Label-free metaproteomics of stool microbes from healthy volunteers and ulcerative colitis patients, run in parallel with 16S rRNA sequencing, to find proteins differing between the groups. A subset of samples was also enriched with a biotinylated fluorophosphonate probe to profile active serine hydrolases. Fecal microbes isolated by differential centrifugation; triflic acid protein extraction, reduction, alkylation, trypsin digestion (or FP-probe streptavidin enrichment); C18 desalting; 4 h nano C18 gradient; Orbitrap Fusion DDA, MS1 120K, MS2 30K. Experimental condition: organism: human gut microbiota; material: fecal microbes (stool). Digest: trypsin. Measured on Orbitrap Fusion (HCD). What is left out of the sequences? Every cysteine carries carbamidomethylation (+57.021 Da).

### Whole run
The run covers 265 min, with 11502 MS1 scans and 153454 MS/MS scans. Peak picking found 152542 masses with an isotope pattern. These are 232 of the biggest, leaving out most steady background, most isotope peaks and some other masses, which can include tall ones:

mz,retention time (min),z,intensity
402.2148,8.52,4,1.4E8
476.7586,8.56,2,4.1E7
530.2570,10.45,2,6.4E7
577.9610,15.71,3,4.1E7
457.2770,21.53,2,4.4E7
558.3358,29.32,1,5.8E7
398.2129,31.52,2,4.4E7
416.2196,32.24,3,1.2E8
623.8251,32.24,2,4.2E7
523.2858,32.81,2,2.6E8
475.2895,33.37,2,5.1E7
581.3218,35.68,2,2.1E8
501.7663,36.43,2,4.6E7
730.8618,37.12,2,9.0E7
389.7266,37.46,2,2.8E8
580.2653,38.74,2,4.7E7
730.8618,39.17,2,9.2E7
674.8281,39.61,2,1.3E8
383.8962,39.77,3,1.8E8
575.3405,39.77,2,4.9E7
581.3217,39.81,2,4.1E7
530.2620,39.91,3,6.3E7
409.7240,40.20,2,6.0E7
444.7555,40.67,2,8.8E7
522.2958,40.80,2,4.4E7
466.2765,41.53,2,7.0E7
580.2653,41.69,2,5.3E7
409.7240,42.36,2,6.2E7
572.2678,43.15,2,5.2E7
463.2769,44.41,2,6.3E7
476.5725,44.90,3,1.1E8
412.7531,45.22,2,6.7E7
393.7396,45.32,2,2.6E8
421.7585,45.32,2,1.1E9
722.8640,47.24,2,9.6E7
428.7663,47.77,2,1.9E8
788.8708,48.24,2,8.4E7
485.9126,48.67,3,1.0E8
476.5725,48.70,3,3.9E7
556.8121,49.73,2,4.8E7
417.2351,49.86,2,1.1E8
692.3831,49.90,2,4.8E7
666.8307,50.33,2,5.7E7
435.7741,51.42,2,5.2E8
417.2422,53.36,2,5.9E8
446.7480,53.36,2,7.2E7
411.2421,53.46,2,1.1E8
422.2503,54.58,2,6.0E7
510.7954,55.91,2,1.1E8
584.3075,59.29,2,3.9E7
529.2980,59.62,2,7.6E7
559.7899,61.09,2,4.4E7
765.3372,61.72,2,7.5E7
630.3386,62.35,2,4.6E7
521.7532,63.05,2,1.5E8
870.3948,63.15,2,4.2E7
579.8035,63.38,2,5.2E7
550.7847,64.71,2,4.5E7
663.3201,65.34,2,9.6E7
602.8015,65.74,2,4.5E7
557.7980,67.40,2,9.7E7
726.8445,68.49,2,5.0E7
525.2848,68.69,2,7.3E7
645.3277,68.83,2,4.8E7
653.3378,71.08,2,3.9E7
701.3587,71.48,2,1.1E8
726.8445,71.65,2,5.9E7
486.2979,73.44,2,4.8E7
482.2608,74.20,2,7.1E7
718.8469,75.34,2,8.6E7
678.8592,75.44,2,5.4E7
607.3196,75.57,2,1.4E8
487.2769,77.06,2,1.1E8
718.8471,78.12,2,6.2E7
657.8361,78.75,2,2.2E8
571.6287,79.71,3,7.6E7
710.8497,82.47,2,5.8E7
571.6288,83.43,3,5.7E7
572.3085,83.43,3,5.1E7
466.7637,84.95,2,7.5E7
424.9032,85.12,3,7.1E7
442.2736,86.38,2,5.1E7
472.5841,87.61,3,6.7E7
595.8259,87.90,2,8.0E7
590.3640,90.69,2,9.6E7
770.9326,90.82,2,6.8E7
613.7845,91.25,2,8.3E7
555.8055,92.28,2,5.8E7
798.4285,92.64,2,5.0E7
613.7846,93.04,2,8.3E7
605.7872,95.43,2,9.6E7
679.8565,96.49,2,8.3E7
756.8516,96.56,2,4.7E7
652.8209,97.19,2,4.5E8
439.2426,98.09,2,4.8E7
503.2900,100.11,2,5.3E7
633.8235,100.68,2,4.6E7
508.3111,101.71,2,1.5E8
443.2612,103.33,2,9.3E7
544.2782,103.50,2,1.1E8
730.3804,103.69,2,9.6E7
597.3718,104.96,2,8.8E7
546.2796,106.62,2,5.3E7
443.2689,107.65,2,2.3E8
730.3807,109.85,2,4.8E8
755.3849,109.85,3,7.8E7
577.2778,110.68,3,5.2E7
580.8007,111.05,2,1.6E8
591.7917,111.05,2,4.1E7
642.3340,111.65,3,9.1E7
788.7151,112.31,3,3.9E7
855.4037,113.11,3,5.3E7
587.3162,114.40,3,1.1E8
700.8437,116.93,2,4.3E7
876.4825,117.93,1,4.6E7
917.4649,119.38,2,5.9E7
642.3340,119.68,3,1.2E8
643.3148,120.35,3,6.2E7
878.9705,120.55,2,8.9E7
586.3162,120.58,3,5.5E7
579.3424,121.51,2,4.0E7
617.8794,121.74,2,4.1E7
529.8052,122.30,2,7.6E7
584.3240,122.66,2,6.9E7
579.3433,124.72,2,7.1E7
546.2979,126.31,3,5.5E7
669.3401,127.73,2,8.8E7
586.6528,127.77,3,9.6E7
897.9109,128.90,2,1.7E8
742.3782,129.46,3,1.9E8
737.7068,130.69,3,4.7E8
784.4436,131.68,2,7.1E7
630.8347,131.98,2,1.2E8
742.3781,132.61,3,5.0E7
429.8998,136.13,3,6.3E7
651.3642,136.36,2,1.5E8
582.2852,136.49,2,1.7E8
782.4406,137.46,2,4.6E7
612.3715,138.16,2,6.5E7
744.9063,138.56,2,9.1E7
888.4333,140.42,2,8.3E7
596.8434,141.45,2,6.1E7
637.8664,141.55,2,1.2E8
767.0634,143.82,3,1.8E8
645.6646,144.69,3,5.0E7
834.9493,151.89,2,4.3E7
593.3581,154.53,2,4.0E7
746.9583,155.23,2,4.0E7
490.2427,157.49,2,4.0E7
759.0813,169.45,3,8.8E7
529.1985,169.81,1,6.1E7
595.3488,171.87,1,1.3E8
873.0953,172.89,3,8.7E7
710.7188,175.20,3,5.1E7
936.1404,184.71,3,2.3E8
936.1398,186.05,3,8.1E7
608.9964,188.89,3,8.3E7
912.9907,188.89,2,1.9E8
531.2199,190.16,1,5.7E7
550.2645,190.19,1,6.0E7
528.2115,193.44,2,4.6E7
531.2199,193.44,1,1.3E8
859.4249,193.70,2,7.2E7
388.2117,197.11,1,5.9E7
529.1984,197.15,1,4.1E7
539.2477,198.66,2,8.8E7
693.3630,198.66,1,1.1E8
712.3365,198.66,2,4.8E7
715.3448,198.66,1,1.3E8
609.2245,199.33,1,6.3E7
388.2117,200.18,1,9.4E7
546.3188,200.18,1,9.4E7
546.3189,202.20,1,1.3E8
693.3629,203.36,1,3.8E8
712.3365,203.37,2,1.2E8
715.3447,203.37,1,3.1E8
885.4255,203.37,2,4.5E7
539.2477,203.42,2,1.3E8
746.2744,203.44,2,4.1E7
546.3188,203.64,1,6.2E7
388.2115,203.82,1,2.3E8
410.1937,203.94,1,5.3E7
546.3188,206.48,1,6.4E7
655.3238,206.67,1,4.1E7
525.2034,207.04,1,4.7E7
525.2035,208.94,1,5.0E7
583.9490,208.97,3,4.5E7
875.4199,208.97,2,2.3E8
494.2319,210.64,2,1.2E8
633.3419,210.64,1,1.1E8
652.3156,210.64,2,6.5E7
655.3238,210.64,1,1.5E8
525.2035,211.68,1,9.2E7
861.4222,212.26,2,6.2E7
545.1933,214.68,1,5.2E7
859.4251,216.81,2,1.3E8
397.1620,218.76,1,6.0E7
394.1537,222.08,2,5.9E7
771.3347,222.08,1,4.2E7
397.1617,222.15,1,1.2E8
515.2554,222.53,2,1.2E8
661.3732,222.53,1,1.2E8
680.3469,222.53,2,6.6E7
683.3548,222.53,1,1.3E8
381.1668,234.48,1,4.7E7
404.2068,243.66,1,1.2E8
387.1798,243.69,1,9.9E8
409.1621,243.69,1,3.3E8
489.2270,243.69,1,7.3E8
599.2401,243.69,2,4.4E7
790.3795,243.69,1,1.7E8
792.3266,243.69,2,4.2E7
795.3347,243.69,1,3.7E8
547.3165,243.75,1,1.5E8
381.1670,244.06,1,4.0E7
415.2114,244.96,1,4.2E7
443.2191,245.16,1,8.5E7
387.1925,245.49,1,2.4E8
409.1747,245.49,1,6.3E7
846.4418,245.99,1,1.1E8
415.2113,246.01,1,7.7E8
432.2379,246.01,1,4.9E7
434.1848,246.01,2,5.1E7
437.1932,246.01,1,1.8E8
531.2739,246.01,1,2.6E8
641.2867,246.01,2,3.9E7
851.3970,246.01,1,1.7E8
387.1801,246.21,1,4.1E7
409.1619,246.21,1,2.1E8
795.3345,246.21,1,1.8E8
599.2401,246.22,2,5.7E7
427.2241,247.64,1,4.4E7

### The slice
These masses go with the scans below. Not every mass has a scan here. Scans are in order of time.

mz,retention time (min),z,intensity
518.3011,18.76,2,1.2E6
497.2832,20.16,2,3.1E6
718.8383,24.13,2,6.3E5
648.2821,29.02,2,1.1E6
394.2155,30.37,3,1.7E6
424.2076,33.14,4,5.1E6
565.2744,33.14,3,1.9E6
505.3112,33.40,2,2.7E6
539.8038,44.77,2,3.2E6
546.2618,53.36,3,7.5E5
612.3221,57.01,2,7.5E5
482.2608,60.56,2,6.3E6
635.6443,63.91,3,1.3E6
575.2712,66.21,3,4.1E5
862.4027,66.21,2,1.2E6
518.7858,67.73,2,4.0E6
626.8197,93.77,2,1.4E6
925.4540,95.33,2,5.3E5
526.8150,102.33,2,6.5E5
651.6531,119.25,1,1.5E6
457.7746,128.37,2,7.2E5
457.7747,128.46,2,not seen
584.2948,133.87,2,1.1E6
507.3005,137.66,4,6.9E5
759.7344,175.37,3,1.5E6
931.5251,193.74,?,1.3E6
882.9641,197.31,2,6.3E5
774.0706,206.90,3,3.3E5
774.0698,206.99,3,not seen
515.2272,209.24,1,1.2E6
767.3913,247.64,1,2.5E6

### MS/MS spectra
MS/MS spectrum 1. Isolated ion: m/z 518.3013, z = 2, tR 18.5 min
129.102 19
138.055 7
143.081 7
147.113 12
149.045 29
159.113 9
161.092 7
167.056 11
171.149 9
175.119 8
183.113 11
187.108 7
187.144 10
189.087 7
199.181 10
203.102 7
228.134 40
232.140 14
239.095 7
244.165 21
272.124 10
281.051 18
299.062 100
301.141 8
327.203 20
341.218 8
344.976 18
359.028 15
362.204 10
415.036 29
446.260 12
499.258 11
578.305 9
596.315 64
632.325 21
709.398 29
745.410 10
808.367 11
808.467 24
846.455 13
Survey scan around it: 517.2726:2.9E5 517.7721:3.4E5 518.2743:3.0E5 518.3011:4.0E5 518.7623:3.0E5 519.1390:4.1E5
Putative peptide: GAVVLPHGTGK
Confidence in the match: very strong, 99%
Not ruled out: none
Interpreted peaks: 129.102: y(1)-H2O; 147.113: y(1); 187.108: y(2)-NH3; 228.134: b(3); 327.203: b(4); 362.204: y(4); 499.258: y(5); 578.305: y(6)-H2O; 596.315: y(6); 709.398: y(7); 808.467: y(8)

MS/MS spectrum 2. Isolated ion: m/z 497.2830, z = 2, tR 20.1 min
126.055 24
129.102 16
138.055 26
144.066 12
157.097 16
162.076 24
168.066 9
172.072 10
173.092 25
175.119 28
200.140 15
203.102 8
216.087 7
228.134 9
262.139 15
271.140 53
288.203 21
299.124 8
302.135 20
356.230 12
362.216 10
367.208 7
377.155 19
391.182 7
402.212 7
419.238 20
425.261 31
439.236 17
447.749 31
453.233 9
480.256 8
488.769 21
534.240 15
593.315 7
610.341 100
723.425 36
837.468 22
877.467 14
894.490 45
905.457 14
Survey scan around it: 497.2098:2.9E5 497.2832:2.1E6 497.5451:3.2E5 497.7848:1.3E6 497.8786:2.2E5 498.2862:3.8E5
Putative peptide: VGNLNAHLR
Confidence in the match: weak, 50%
Not ruled out: VGNINAHLR - weak, 50%
Interpreted peaks under the best match: 129.102: a(2); 157.097: b(2); 172.072: GN internal; 175.119: y(1); 200.140: NL-CO internal; 228.134: NL internal; 271.140: b(3); 288.203: y(2); 362.216: y(6)++; 419.238: y(7)++; 425.261: y(3); 439.236: y(8)-NH3++; 447.749: y(8)++; 480.256: b(5)-H2O; 488.769: p-NH3++; 593.315: y(5)-NH3; 610.341: y(5); 723.425: y(6); 837.468: y(7); 877.467: y(8)-NH3; 894.490: y(8)

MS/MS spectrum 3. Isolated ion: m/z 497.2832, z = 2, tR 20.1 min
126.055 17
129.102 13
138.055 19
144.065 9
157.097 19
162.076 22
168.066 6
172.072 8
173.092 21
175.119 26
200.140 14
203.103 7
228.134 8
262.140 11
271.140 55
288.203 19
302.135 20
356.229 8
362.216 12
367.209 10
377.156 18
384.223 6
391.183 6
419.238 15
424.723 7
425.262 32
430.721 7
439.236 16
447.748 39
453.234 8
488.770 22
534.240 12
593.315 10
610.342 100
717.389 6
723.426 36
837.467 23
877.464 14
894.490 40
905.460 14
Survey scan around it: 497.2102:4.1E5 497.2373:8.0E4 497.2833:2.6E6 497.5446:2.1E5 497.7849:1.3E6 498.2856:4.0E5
Putative peptide: VGNLNAHLR
Confidence in the match: weak, 50%
Not ruled out: VGNINAHLR - weak, 50%
Interpreted peaks under the best match: 129.102: a(2); 157.097: b(2); 172.072: GN internal; 175.119: y(1); 200.140: NL-CO internal; 228.134: NL internal; 271.140: b(3); 288.203: y(2); 356.229: a(4); 362.216: y(6)++; 384.223: b(4); 419.238: y(7)++; 425.262: y(3); 439.236: y(8)-NH3++; 447.748: y(8)++; 488.770: p-NH3++; 593.315: y(5)-NH3; 610.342: y(5); 723.426: y(6); 837.467: y(7); 877.464: y(8)-NH3; 894.490: y(8)

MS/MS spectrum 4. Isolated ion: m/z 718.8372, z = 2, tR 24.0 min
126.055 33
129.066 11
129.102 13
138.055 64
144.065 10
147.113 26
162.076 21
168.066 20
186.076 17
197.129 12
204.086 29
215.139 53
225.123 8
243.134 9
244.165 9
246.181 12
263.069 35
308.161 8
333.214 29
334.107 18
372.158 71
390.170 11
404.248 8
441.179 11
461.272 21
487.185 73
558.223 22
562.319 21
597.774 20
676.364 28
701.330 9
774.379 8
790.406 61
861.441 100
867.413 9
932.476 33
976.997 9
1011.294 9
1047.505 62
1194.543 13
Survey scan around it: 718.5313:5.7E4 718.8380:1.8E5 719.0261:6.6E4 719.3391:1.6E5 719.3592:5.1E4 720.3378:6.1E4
Putative peptide: EIM[Oxidation]DAANNTGASVK
Confidence in the match: very strong, 99%
Not ruled out: none
Interpreted peaks: 129.066: GA internal; 129.102: y(1)-H2O; 147.113: y(1); 215.139: a(2); 225.123: b(2)-H2O; 243.134: b(2); 246.181: y(2); 263.069: M[Oxidation]D internal; 333.214: y(3); 334.107: M[Oxidation]DA internal; 372.158: b(3)-H2O; 390.170: b(3); 404.248: y(4); 461.272: y(5); 487.185: b(4)-H2O; 558.223: b(5)-H2O; 562.319: y(6); 597.774: y(12)++; 676.364: y(7); 790.406: y(8); 861.441: y(9); 932.476: y(10); 1047.505: y(11); 1194.543: y(12)

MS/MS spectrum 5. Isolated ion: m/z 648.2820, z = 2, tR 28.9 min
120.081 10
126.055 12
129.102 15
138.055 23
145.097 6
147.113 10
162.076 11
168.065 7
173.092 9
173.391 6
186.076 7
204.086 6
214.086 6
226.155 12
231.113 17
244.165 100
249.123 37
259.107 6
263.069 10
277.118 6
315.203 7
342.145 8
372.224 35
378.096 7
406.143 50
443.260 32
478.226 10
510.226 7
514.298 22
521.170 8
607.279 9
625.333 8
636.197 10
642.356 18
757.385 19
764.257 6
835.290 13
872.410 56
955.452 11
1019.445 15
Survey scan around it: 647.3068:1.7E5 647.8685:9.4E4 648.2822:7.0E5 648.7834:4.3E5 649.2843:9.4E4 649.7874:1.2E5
Putative peptide: EFM[Oxidation]DDQAAGAPK
Confidence in the match: very strong, 99%
Not ruled out: none
Interpreted peaks: 120.081: imm. F; 129.102: y(1)-H2O; 147.113: y(1); 226.155: y(2)-H2O; 244.165: y(2); 249.123: a(2); 259.107: b(2)-H2O; 263.069: M[Oxidation]D internal; 277.118: b(2); 315.203: y(3); 372.224: y(4); 378.096: M[Oxidation]DD internal; 406.143: b(3)-H2O; 443.260: y(5); 478.226: y(10)-CH4SO++; 510.226: y(10)++; 514.298: y(6); 521.170: b(4)-H2O; 625.333: y(7)-NH3; 636.197: b(5)-H2O; 642.356: y(7); 757.385: y(8); 764.257: b(6)-H2O; 835.290: b(7)-H2O; 872.410: y(9); 955.452: y(10)-CH4SO; 1019.445: y(10)

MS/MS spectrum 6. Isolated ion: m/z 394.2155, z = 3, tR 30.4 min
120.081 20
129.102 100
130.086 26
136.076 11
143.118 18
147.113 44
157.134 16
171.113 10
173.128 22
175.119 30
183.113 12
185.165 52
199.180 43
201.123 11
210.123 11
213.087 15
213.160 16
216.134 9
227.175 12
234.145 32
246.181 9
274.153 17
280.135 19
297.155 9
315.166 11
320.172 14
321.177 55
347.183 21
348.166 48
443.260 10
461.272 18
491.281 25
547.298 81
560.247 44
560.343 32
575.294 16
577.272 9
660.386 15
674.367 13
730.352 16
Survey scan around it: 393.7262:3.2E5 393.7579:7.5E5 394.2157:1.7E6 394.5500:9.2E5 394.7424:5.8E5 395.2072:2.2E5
Putative peptide: QVHPDIGISSK
Confidence in the match: very strong, 99%
Not ruled out: none
Interpreted peaks: 129.102: y(1)-H2O; 130.086: y(1)-NH3; 147.113: y(1); 210.123: b(2)-H2O; 216.134: y(2)-H2O; 234.145: y(2); 280.135: b(5)-H2O++; 321.177: y(3); 347.183: b(3)-H2O; 348.166: b(3)-NH3; 491.281: y(5); 560.247: b(5)-NH3; 577.272: b(5); 730.352: b(7)-NH3

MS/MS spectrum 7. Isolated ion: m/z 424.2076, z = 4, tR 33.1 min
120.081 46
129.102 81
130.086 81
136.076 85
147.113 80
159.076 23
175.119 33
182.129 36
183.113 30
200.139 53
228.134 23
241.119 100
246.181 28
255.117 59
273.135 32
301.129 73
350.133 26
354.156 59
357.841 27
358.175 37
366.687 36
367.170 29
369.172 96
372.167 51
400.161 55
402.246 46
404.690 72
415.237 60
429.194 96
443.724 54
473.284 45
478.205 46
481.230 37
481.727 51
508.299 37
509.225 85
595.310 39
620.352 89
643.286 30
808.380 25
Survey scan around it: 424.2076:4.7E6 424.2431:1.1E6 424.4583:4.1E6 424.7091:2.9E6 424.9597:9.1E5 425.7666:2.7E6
Putative peptide: HYAHIDAPGHADYVK
Confidence in the match: very strong, 99%
Not ruled out: none
Interpreted peaks: 129.102: y(1)-H2O; 130.086: y(1)-NH3; 136.076: imm. Y; 147.113: y(1); 246.181: y(2); 255.117: b(4)++; 273.135: a(2); 301.129: b(2); 350.133: ADY internal; 354.156: b(3)-H2O; 358.175: y(10)+++; 366.687: y(6)++; 367.170: b(10)+++; 369.172: b(6)++; 372.167: b(3); 404.690: b(7)++; 429.194: b(12)+++; 443.724: y(8)++; 478.205: PGHAD internal; 481.230: a(4); 481.727: b(9)++; 509.225: b(4); 595.310: y(5); 643.286: b(12)++; 808.380: b(7)

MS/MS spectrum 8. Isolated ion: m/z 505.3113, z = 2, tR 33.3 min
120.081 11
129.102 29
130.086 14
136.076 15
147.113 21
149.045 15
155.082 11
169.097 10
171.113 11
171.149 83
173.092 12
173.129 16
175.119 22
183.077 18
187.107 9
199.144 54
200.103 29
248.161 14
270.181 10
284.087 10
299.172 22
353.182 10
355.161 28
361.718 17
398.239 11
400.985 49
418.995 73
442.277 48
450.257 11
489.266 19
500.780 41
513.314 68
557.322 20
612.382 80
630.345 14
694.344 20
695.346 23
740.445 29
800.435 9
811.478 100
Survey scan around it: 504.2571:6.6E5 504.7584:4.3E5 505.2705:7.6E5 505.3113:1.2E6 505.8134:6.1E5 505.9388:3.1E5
Putative peptide: VVAQVAPAVR
Confidence in the match: strong, 95%
Not ruled out: none
Interpreted peaks: 169.097: AP internal; 171.113: VA internal; 171.149: a(2); 175.119: y(1); 199.144: b(2); 200.103: AQ internal; 270.181: b(3); 299.172: VAQ internal; 398.239: b(4); 442.277: y(4); 513.314: y(5); 612.382: y(6); 740.445: y(7); 811.478: y(8)

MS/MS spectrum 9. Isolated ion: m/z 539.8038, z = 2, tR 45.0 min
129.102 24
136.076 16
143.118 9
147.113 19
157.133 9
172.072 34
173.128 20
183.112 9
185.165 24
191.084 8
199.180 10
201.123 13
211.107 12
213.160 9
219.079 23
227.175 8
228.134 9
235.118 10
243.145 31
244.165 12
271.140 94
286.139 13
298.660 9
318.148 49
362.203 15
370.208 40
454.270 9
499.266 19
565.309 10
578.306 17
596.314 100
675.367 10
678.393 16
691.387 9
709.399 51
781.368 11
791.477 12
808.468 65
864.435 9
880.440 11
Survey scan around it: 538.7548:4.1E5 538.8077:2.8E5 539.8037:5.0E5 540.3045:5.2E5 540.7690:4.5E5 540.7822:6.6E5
Against scan 1, this peptide measures about 43.01 Da heavier. The peaks in common include that scan's y(1), y(4), y(5), y(6), y(7) and y(8). Shifted by that mass: that scan's b(3) to 271.140, b(4) to 370.208.
Putative peptide: [Carbamyl]-GAVVLPHGTGK
Confidence in the match: strong, 85%
Not ruled out: another sequence or form - very weak, 15%
Interpreted peaks: 129.102: y(1)-H2O; 147.113: y(1); 172.072: b(2); 185.165: VL-CO internal; 213.160: VL internal; 235.118: PH internal; 243.145: a(3); 271.140: b(3); 298.660: y(6)++; 362.203: y(4); 370.208: b(4); 454.270: y(9)++; 499.266: y(5); 578.306: y(6)-H2O; 596.314: y(6); 691.387: y(7)-H2O; 709.399: y(7); 808.468: y(8)

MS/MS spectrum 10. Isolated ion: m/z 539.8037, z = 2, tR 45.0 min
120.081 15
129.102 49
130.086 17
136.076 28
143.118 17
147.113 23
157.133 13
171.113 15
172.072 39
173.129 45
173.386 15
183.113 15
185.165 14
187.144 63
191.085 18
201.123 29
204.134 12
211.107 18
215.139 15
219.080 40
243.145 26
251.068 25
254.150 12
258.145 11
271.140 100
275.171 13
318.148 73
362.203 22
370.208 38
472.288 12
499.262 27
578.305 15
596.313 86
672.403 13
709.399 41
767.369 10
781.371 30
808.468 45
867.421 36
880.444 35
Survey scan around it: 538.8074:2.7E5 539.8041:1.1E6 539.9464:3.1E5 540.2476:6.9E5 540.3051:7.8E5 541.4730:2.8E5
The same precursor as scan 9 and at about the same time. Recurring here: scan 9's b(3), b(4), y(1), y(4), y(5), y(6), y(7) and y(8).
Putative peptide: [Carbamyl]-GAVVLPHGTGK
Confidence in the match: strong, 85%
Not ruled out: another sequence or form - very weak, 15%
Interpreted peaks: 129.102: y(1)-H2O; 130.086: y(1)-NH3; 143.118: AV-CO internal; 147.113: y(1); 171.113: AV internal; 172.072: b(2); 204.134: y(2); 243.145: a(3); 271.140: b(3); 362.203: y(4); 370.208: b(4); 499.262: y(5); 578.305: y(6)-H2O; 596.313: y(6); 709.399: y(7); 808.468: y(8)

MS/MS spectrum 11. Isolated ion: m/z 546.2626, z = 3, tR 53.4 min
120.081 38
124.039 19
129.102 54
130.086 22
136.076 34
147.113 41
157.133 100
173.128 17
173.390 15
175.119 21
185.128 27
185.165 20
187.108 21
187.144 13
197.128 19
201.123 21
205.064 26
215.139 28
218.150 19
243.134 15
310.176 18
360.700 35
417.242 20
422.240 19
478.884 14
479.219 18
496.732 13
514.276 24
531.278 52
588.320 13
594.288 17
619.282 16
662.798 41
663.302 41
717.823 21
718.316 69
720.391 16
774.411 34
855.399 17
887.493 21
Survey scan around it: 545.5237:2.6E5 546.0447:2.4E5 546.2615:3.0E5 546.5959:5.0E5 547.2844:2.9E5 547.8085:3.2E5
Putative peptide: ALQSGTSHNFGDGFAK
Confidence in the match: very strong, 99%
Not ruled out: none
Interpreted peaks: 120.081: imm. F; 129.102: y(1)-H2O; 130.086: y(1)-NH3; 147.113: y(1); 157.133: a(2); 185.128: b(2); 201.123: y(2)-NH3; 218.150: y(2); 422.240: y(4); 496.732: y(9)++; 594.288: y(6); 619.282: y(12)++; 662.798: y(13)++; 663.302: y(13)++ isotope; 717.823: y(14)-H2O++; 718.316: y(14)-NH3++; 855.399: y(8)

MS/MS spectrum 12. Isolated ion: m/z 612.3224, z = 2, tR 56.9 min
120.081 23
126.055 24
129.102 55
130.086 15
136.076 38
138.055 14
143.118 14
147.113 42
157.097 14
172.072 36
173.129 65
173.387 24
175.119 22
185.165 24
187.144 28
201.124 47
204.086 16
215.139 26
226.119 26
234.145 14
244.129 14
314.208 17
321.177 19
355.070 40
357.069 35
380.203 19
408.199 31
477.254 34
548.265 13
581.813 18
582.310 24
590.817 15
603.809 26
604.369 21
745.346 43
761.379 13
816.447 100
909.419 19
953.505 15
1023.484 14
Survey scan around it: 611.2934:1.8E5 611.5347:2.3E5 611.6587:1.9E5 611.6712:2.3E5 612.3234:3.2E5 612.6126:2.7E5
Relative to scan 6, the neutral mass is about 43.01 Da heavier. The peaks in common include scan 6's y(1), y(2) and y(3).
Putative peptide: [Carbamyl]-QVHPDIGISSK
Confidence in the match: strong, 90%
Not ruled out: none
Interpreted peaks: 129.102: y(1)-H2O; 130.086: y(1)-NH3; 147.113: y(1); 172.072: b(1); 234.145: y(2); 321.177: y(3); 380.203: a(3); 408.199: b(3); 477.254: y(9)++; 603.809: p-NH3++; 604.369: y(6); 816.447: y(8); 953.505: y(9)

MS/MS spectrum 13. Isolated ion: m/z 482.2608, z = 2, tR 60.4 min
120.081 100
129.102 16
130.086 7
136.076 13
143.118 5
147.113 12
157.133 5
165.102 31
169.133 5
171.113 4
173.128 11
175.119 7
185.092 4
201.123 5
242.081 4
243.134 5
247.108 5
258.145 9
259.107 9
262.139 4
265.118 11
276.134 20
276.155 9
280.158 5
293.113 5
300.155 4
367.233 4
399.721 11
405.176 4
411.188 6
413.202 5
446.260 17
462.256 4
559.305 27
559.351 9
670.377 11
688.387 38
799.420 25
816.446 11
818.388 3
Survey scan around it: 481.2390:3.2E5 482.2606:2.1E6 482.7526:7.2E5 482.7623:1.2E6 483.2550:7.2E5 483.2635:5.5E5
Putative peptide: FQELGLEK
Confidence in the match: moderate, 70%
Not ruled out: FQEIGLEK - very weak, 25%
Interpreted peaks under the best match: 120.081: imm. F; 129.102: y(1)-H2O; 130.086: y(1)-NH3; 143.118: LG-CO internal; 147.113: y(1); 171.113: LG internal; 243.134: EL internal; 258.145: y(2)-H2O; 259.107: b(2)-NH3; 276.134: b(2); 276.155: y(2); 300.155: ELG internal; 399.721: y(7)-H2O++; 405.176: b(3); 446.260: y(4); 670.377: y(6)-H2O; 688.387: y(6); 799.420: y(7)-NH3; 816.446: y(7)

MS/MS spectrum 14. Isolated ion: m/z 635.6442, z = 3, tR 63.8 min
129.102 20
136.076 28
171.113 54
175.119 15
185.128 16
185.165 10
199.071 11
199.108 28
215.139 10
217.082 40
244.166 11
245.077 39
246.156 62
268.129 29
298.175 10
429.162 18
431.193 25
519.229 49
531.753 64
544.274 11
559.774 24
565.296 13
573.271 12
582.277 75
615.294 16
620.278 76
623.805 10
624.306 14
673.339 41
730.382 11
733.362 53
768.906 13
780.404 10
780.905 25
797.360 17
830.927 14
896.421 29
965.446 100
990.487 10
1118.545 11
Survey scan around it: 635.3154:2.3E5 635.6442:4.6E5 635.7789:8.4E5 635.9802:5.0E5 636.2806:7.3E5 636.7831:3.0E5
Putative peptide: DETTIVQGAGSKEDIDAR
Confidence in the match: strong, 90%
Not ruled out: none
Interpreted peaks: 175.119: y(1); 217.082: a(2); 245.077: b(2); 246.156: y(2); 429.162: b(4)-H2O; 559.774: y(11)++; 615.294: y(12)-NH3++; 623.805: y(12)++; 624.306: y(12)++ isotope; 673.339: y(13)++; 780.404: y(15)++; 830.927: y(16)++; 990.487: y(9); 1118.545: y(11)

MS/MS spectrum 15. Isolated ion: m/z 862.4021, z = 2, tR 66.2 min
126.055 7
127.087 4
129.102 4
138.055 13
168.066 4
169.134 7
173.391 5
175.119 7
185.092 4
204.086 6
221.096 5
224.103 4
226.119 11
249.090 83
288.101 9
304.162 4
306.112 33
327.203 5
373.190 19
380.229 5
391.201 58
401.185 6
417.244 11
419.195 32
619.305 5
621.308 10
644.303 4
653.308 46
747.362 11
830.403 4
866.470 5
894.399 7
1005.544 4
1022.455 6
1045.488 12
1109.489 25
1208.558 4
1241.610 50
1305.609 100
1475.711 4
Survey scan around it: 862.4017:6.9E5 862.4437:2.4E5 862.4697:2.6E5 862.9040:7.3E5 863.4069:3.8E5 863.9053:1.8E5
Putative peptide: M[Oxidation]TGIPVSQM[Oxidation]GASDIER
Confidence in the match: very strong, 99%
Not ruled out: none
Interpreted peaks: 175.119: y(1); 185.092: b(2)-CH4SO; 221.096: a(2); 249.090: b(2); 288.101: b(3)-H2O; 304.162: y(2); 306.112: b(3); 391.201: a(4); 401.185: b(4)-H2O; 417.244: y(3); 419.195: b(4); 619.305: y(5); 621.308: y(12)-CH4SO++; 644.303: y(12)-H2O++; 653.308: y(12)++; 747.362: y(7); 830.403: b(8); 894.399: y(8); 1022.455: y(9); 1045.488: y(10)-CH4SO; 1109.489: y(10); 1208.558: y(11); 1241.610: y(12)-CH4SO; 1305.609: y(12); 1475.711: y(14)

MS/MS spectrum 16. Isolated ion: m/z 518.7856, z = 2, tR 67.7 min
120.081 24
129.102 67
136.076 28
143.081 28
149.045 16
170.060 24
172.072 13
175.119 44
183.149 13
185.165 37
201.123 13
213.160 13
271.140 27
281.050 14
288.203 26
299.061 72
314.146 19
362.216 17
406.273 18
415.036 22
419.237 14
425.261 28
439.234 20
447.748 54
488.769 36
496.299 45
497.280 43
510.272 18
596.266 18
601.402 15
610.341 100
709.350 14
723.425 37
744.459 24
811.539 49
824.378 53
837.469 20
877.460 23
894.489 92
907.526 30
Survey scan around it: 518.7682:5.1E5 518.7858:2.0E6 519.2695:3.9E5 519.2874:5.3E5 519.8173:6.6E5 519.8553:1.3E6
Putative peptide: [Carbamyl]-VGNLNAHLR
Confidence in the match: weak, 45%
Not ruled out: [Carbamyl]-VGNINAHLR - weak, 45%
Interpreted peaks under the best match: 143.081: b(1); 172.072: GN internal; 175.119: y(1); 288.203: y(2); 314.146: b(3); 362.216: y(6)++; 419.237: y(7)++; 425.261: y(3); 439.234: y(8)-NH3++; 447.748: y(8)++; 496.299: y(4); 510.272: p-NH3++; 610.341: y(5); 723.425: y(6); 837.469: y(7); 877.460: y(8)-NH3; 894.489: y(8)

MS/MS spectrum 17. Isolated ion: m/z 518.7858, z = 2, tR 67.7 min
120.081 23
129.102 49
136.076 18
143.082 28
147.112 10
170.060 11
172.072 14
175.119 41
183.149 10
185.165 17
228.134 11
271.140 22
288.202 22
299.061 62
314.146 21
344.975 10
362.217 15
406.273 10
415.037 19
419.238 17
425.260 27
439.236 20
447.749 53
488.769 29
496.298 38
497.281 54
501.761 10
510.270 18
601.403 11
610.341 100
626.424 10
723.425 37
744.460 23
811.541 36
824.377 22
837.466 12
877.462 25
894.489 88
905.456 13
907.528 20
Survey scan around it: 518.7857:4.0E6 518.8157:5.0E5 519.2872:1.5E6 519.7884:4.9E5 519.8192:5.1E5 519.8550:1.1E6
Putative peptide: [Carbamyl]-VGNLNAHLR
Confidence in the match: weak, 45%
Not ruled out: [Carbamyl]-VGNINAHLR - weak, 45%
Interpreted peaks under the best match: 143.082: b(1); 172.072: GN internal; 175.119: y(1); 228.134: NL internal; 288.202: y(2); 314.146: b(3); 362.217: y(6)++; 419.238: y(7)++; 425.260: y(3); 439.236: y(8)-NH3++; 447.749: y(8)++; 496.298: y(4); 510.270: p-NH3++; 610.341: y(5); 723.425: y(6); 837.466: y(7); 877.462: y(8)-NH3; 894.489: y(8)

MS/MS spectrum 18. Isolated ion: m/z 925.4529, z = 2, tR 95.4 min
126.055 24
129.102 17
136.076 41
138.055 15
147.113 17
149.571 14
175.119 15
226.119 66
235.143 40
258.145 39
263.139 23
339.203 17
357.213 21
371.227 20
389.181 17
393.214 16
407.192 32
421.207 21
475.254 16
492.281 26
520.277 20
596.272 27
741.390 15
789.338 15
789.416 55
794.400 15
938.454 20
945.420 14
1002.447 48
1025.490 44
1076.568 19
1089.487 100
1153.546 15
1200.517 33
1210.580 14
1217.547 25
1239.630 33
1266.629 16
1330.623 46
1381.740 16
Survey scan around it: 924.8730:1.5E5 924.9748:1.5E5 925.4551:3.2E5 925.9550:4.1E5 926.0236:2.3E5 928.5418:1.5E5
Putative peptide: VYSGILQSGSYVM[Oxidation]NTSK
Confidence in the match: very strong, 99%
Not ruled out: none
Interpreted peaks: 129.102: y(1)-H2O; 136.076: imm. Y; 147.113: y(1); 235.143: a(2); 258.145: SGI internal; 263.139: b(2); 371.227: SGIL internal; 389.181: b(4)-H2O; 407.192: b(4); 421.207: YSGI internal; 492.281: a(5); 520.277: b(5); 596.272: y(5); 794.400: y(15)++; 938.454: y(9)-CH4SO; 945.420: y(8); 1002.447: y(9); 1025.490: y(10)-CH4SO; 1089.487: y(10); 1153.546: y(11)-CH4SO; 1200.517: y(11)-NH3; 1217.547: y(11); 1266.629: y(12)-CH4SO; 1330.623: y(12)

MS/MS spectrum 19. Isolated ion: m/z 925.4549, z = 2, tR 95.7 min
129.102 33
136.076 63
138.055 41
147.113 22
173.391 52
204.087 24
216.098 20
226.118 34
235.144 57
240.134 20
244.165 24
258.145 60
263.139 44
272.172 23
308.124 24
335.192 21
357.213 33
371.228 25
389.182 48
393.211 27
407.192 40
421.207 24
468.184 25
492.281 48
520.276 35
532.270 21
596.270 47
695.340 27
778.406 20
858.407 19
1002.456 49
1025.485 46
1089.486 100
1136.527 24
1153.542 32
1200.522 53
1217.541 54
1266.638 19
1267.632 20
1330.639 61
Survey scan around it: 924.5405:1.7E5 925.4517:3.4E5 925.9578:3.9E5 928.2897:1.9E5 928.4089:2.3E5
Same precursor as scan 18 and at about the same time. Recurring here: that scan's b(4), b(5), y(1), y(5), y(9), y(10), y(11) and y(12).
Putative peptide: VYSGILQSGSYVM[Oxidation]NTSK
Confidence in the match: very strong, 99%
Not ruled out: none
Interpreted peaks: 129.102: y(1)-H2O; 136.076: imm. Y; 147.113: y(1); 216.098: QS internal; 235.144: a(2); 240.134: SGI-H2O internal; 258.145: SGI internal; 263.139: b(2); 308.124: YSG internal; 335.192: y(3); 371.228: SGIL internal; 389.182: b(4)-H2O; 407.192: b(4); 421.207: YSGI internal; 492.281: a(5); 520.276: b(5); 532.270: y(5)-CH4SO; 596.270: y(5); 695.340: y(6); 858.407: y(7); 1002.456: y(9); 1025.485: y(10)-CH4SO; 1089.486: y(10); 1153.542: y(11)-CH4SO; 1200.522: y(11)-NH3; 1217.541: y(11); 1266.638: y(12)-CH4SO; 1267.632: y(12)-CH4SO isotope; 1330.639: y(12)

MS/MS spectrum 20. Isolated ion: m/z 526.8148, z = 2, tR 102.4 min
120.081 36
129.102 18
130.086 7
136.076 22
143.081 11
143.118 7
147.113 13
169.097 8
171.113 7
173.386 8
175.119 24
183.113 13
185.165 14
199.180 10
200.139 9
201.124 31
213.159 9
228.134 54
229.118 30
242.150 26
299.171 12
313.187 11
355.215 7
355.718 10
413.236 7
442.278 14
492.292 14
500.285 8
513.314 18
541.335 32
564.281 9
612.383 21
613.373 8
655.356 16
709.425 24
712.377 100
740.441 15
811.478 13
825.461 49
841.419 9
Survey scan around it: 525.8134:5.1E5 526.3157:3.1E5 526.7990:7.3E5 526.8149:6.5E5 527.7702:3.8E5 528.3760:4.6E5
Relative to scan 8, the neutral mass is about 43.01 Da heavier. The peaks in common include that scan's y(1), y(4), y(5), y(6), y(7) and y(8). Moved by the same mass: that scan's b(2) to 242.150, b(3) to 313.187.
Putative peptide: [Carbamyl]-VVAQVAPAVR
Confidence in the match: strong, 85%
Not ruled out: another sequence or form - very weak, 15%
Interpreted peaks: 143.081: b(1); 175.119: y(1); 242.150: b(2); 299.171: VAQ internal; 313.187: b(3); 442.278: y(4); 513.314: y(5); 612.383: y(6); 740.441: y(7); 811.478: y(8)

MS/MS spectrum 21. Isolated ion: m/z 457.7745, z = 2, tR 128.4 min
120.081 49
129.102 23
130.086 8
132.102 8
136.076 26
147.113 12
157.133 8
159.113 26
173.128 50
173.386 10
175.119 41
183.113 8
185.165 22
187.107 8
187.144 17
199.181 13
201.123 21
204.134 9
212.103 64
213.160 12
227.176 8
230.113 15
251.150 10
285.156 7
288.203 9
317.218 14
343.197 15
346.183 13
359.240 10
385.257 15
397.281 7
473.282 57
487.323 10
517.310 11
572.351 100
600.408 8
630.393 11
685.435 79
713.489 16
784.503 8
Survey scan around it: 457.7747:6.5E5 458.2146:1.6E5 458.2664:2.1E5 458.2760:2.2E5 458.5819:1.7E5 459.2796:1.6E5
Putative peptide: [Carbamyl]-SVIVNALR
Confidence in the match: strong, 90%
Not ruled out: none
Interpreted peaks: 175.119: y(1); 185.165: VI-CO internal; 212.103: b(2)-H2O; 213.160: VI internal; 230.113: b(2); 285.156: VNA internal; 288.203: y(2); 343.197: b(3); 359.240: y(3); 473.282: y(4); 572.351: y(5); 685.435: y(6); 784.503: y(7)

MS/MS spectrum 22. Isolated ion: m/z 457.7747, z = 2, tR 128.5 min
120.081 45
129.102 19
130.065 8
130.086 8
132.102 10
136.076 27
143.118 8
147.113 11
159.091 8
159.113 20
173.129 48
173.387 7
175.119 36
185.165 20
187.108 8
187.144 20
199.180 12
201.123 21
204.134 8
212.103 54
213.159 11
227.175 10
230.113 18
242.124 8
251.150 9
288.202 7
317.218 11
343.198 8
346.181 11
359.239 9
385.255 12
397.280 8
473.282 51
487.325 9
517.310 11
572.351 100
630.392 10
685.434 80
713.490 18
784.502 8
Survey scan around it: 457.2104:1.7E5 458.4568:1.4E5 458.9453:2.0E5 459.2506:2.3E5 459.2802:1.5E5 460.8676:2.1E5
Same precursor as scan 21 and at about the same time. Shared peaks include scan 21's b(3), y(1), y(2), y(3), y(4), y(5), y(6) and y(7).
Putative peptide: [Carbamyl]-SVIVNALR
Confidence in the match: strong, 90%
Not ruled out: none
Interpreted peaks: 175.119: y(1); 185.165: VI-CO internal; 212.103: b(2)-H2O; 213.159: VI internal; 230.113: b(2); 288.202: y(2); 343.198: b(3); 359.239: y(3); 473.282: y(4); 572.351: y(5); 685.434: y(6); 784.502: y(7)

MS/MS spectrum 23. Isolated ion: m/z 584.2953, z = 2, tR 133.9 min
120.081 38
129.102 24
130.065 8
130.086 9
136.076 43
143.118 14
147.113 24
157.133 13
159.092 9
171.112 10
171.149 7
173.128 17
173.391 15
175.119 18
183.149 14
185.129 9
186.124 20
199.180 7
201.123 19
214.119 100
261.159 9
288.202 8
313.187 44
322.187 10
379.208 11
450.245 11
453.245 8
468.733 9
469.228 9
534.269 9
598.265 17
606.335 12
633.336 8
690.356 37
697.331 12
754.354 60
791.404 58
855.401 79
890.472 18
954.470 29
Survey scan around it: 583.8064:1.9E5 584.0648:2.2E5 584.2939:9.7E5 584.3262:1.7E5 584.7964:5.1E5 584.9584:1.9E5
Putative peptide: [Carbamyl]-AVVTGVEM[Oxidation]FR
Confidence in the match: strong, 90%
Not ruled out: none
Interpreted peaks: 120.081: imm. F; 173.128: VT-CO internal; 175.119: y(1); 186.124: a(2); 201.123: VT internal; 214.119: b(2); 313.187: b(3); 322.187: y(2); 453.245: b(5)-H2O; 468.733: y(8)-H2O++; 534.269: y(4)-CH4SO; 598.265: y(4); 633.336: y(5)-CH4SO; 690.356: y(6)-CH4SO; 697.331: y(5); 754.354: y(6); 791.404: y(7)-CH4SO; 855.401: y(7); 890.472: y(8)-CH4SO; 954.470: y(8)

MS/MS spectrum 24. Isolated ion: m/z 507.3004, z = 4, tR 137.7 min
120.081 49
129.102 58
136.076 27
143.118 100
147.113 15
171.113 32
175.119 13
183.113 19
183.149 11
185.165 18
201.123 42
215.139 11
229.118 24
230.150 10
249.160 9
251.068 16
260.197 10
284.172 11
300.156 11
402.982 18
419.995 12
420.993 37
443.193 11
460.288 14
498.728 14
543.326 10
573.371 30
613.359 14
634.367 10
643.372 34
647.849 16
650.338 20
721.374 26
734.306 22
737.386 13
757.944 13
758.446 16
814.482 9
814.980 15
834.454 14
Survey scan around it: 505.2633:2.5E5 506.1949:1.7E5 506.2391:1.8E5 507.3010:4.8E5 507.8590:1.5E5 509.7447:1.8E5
Putative peptide: GLEVLTKPLLQLATQHHK
Confidence in the match: very strong, 99%
Not ruled out: none
Interpreted peaks: 129.102: y(1)-H2O; 143.118: a(2); 147.113: y(1); 171.113: b(2); 284.172: y(2); 300.156: b(3); 543.326: y(14)+++; 613.359: b(6); 634.367: y(11)-H2O++; 643.372: y(11)++; 650.338: y(5); 721.374: y(6); 757.944: y(13)++; 758.446: y(13)++ isotope; 814.482: y(14)++; 814.980: y(14)++ isotope; 834.454: y(7)

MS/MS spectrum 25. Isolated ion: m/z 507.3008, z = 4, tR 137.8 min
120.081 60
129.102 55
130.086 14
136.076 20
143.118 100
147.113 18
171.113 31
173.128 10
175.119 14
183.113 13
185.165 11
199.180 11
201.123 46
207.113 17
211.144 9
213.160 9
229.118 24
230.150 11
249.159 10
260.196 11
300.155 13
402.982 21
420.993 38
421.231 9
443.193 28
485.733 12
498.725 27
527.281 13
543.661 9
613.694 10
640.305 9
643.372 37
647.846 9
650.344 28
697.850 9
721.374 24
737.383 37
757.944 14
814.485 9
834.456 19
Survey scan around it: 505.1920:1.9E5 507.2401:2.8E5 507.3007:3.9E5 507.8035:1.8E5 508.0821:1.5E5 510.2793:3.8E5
The same precursor as scan 24 and at about the same time. The peaks in common include scan 24's b(2), b(3), y(1), y(6), y(7), y(11)++, y(13)++ and y(14)++.
Putative peptide: GLEVLTKPLLQLATQHHK
Confidence in the match: very strong, 99%
Not ruled out: none
Interpreted peaks: 129.102: y(1)-H2O; 130.086: y(1)-NH3; 143.118: a(2); 147.113: y(1); 171.113: b(2); 300.155: b(3); 421.231: y(3); 643.372: y(11)++; 721.374: y(6); 757.944: y(13)++; 814.485: y(14)++; 834.456: y(7)

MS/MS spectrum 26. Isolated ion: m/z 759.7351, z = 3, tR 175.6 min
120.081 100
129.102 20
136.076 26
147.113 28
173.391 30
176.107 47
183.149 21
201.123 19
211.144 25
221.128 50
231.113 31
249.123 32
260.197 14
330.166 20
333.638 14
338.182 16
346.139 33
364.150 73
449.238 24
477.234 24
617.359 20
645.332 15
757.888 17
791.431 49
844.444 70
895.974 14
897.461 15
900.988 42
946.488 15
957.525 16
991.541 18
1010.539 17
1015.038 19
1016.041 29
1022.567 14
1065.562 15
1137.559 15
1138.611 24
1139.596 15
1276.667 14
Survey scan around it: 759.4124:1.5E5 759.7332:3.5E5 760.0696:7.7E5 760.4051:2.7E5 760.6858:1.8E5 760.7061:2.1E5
Putative peptide: FTDLIGVQQHFTVPASEFLK
Confidence in the match: very strong, 99%
Not ruled out: none
Interpreted peaks: 120.081: imm. F; 129.102: y(1)-H2O; 147.113: y(1); 201.123: TV internal; 221.128: a(2); 231.113: b(2)-H2O; 249.123: b(2); 260.197: y(2); 330.166: TDL internal; 346.139: b(3)-H2O; 364.150: b(3); 449.238: a(4); 477.234: b(4); 757.888: y(13)-NH3++; 791.431: y(7); 844.444: y(15)++; 900.988: y(16)++; 957.525: y(17)++; 991.541: y(9); 1015.038: y(18)++; 1065.562: y(19)++; 1138.611: y(10); 1139.596: b(10)

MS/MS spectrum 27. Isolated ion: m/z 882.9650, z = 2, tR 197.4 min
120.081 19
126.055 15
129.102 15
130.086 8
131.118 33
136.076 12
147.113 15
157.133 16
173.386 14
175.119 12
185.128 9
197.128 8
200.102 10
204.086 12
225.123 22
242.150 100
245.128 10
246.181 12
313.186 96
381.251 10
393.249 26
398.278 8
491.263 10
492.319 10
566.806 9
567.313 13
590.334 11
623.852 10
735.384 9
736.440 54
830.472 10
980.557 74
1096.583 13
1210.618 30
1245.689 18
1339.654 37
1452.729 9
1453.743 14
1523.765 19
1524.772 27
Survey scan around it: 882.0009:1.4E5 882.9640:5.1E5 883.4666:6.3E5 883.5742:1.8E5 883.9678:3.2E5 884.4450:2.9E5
Putative peptide: LQALEDDPFPFVFVK
Confidence in the match: very strong, 99%
Not ruled out: none
Interpreted peaks: 120.081: imm. F; 129.102: y(1)-H2O; 130.086: y(1)-NH3; 147.113: y(1); 157.133: AL-CO internal; 185.128: AL internal; 200.102: QA internal; 225.123: b(2)-NH3; 242.150: b(2); 245.128: PF internal; 246.181: y(2); 313.186: b(3); 393.249: y(3); 491.263: FPFV internal; 492.319: y(4); 590.334: PFVFV internal; 735.384: PFPFVF internal; 736.440: y(6); 980.557: y(8); 1210.618: y(10); 1339.654: y(11); 1452.729: y(12); 1453.743: y(12) isotope; 1523.765: y(13); 1524.772: y(13) isotope

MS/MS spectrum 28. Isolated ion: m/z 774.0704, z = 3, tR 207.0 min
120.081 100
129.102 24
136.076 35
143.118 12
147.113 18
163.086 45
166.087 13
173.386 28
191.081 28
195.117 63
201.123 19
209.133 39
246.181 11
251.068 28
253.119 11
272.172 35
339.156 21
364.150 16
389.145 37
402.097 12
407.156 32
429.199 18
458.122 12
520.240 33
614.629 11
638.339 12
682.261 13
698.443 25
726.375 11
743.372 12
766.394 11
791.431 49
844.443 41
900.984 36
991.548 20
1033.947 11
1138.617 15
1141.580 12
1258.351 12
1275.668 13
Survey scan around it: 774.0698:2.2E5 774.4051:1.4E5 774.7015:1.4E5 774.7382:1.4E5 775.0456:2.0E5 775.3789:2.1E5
Compared with scan 26, the neutral mass is about 43.01 Da heavier. The peaks in common include scan 26's y(1), y(7), y(9), y(10), y(15)++ and y(16)++. Shifted by that mass: scan 26's b(3) to 407.156, b(4) to 520.240.
Putative peptide: [Carbamyl]-FTDLIGVQQHFTVPASEFLK
Confidence in the match: strong, 85%
Not ruled out: another sequence or form - very weak, 15%
Interpreted peaks: 120.081: imm. F; 129.102: y(1)-H2O; 147.113: y(1); 163.086: a(1); 191.081: b(1); 201.123: TV internal; 364.150: SEF internal; 389.145: b(3)-H2O; 407.156: b(3); 520.240: b(4); 638.339: y(11)++; 766.394: y(13)++; 791.431: y(7); 844.443: y(15)++; 900.984: y(16)++; 991.548: y(9); 1138.617: y(10); 1275.668: y(11)

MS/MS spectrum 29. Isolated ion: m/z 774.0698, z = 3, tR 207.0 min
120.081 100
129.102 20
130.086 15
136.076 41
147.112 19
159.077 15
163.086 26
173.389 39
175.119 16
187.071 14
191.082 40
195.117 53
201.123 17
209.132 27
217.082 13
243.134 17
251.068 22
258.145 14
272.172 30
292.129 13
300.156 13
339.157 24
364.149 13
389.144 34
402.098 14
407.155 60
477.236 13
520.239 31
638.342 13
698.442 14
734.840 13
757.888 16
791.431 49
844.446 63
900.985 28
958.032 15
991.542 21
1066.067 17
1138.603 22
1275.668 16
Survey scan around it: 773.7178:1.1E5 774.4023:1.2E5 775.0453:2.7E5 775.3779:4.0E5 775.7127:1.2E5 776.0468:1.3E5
The same precursor as scan 28 and at about the same time. Shared peaks include scan 28's y(1), y(7), y(9), y(10), y(11), y(11)++, y(15)++ and y(16)++.
Putative peptide: [Carbamyl]-FTDLIGVQQHFTVPASEFLK
Confidence in the match: strong, 85%
Not ruled out: another sequence or form - very weak, 15%
Interpreted peaks: 120.081: imm. F; 129.102: y(1)-H2O; 130.086: y(1)-NH3; 147.112: y(1); 159.077: AS internal; 163.086: a(1); 191.082: b(1); 201.123: TV internal; 217.082: TD internal; 292.129: b(2); 364.149: SEF internal; 389.144: b(3)-H2O; 407.155: b(3); 477.236: SEFL internal; 520.239: b(4); 638.342: y(11)++; 757.888: y(13)-NH3++; 791.431: y(7); 844.446: y(15)++; 900.985: y(16)++; 991.542: y(9); 1138.603: y(10); 1275.668: y(11)

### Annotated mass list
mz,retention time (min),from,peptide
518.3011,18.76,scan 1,GAVVLPHGTGK
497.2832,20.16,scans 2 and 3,VGNLNAHLR (I or L uncertain)
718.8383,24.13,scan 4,EIM[Oxidation]DAANNTGASVK
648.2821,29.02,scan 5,EFM[Oxidation]DDQAAGAPK
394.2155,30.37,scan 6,QVHPDIGISSK
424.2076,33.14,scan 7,HYAHIDAPGHADYVK
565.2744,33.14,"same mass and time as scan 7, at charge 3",HYAHIDAPGHADYVK
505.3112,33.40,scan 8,VVAQVAPAVR
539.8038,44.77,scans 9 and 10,[Carbamyl]-GAVVLPHGTGK
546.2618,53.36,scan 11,ALQSGTSHNFGDGFAK
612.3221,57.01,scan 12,[Carbamyl]-QVHPDIGISSK
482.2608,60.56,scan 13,FQELGLEK (I or L uncertain)
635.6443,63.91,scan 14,DETTIVQGAGSKEDIDAR
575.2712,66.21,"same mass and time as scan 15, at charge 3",M[Oxidation]TGIPVSQM[Oxidation]GASDIER
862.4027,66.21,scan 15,M[Oxidation]TGIPVSQM[Oxidation]GASDIER
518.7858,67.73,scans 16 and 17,[Carbamyl]-VGNLNAHLR (I or L uncertain)
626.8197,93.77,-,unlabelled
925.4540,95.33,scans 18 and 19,VYSGILQSGSYVM[Oxidation]NTSK
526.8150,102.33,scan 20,[Carbamyl]-VVAQVAPAVR
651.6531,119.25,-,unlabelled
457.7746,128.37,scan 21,[Carbamyl]-SVIVNALR
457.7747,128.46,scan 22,[Carbamyl]-SVIVNALR
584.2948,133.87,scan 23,[Carbamyl]-AVVTGVEM[Oxidation]FR
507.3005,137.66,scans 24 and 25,GLEVLTKPLLQLATQHHK
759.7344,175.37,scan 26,FTDLIGVQQHFTVPASEFLK
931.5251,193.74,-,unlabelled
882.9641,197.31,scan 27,LQALEDDPFPFVFVK
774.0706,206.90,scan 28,[Carbamyl]-FTDLIGVQQHFTVPASEFLK
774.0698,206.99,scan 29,[Carbamyl]-FTDLIGVQQHFTVPASEFLK
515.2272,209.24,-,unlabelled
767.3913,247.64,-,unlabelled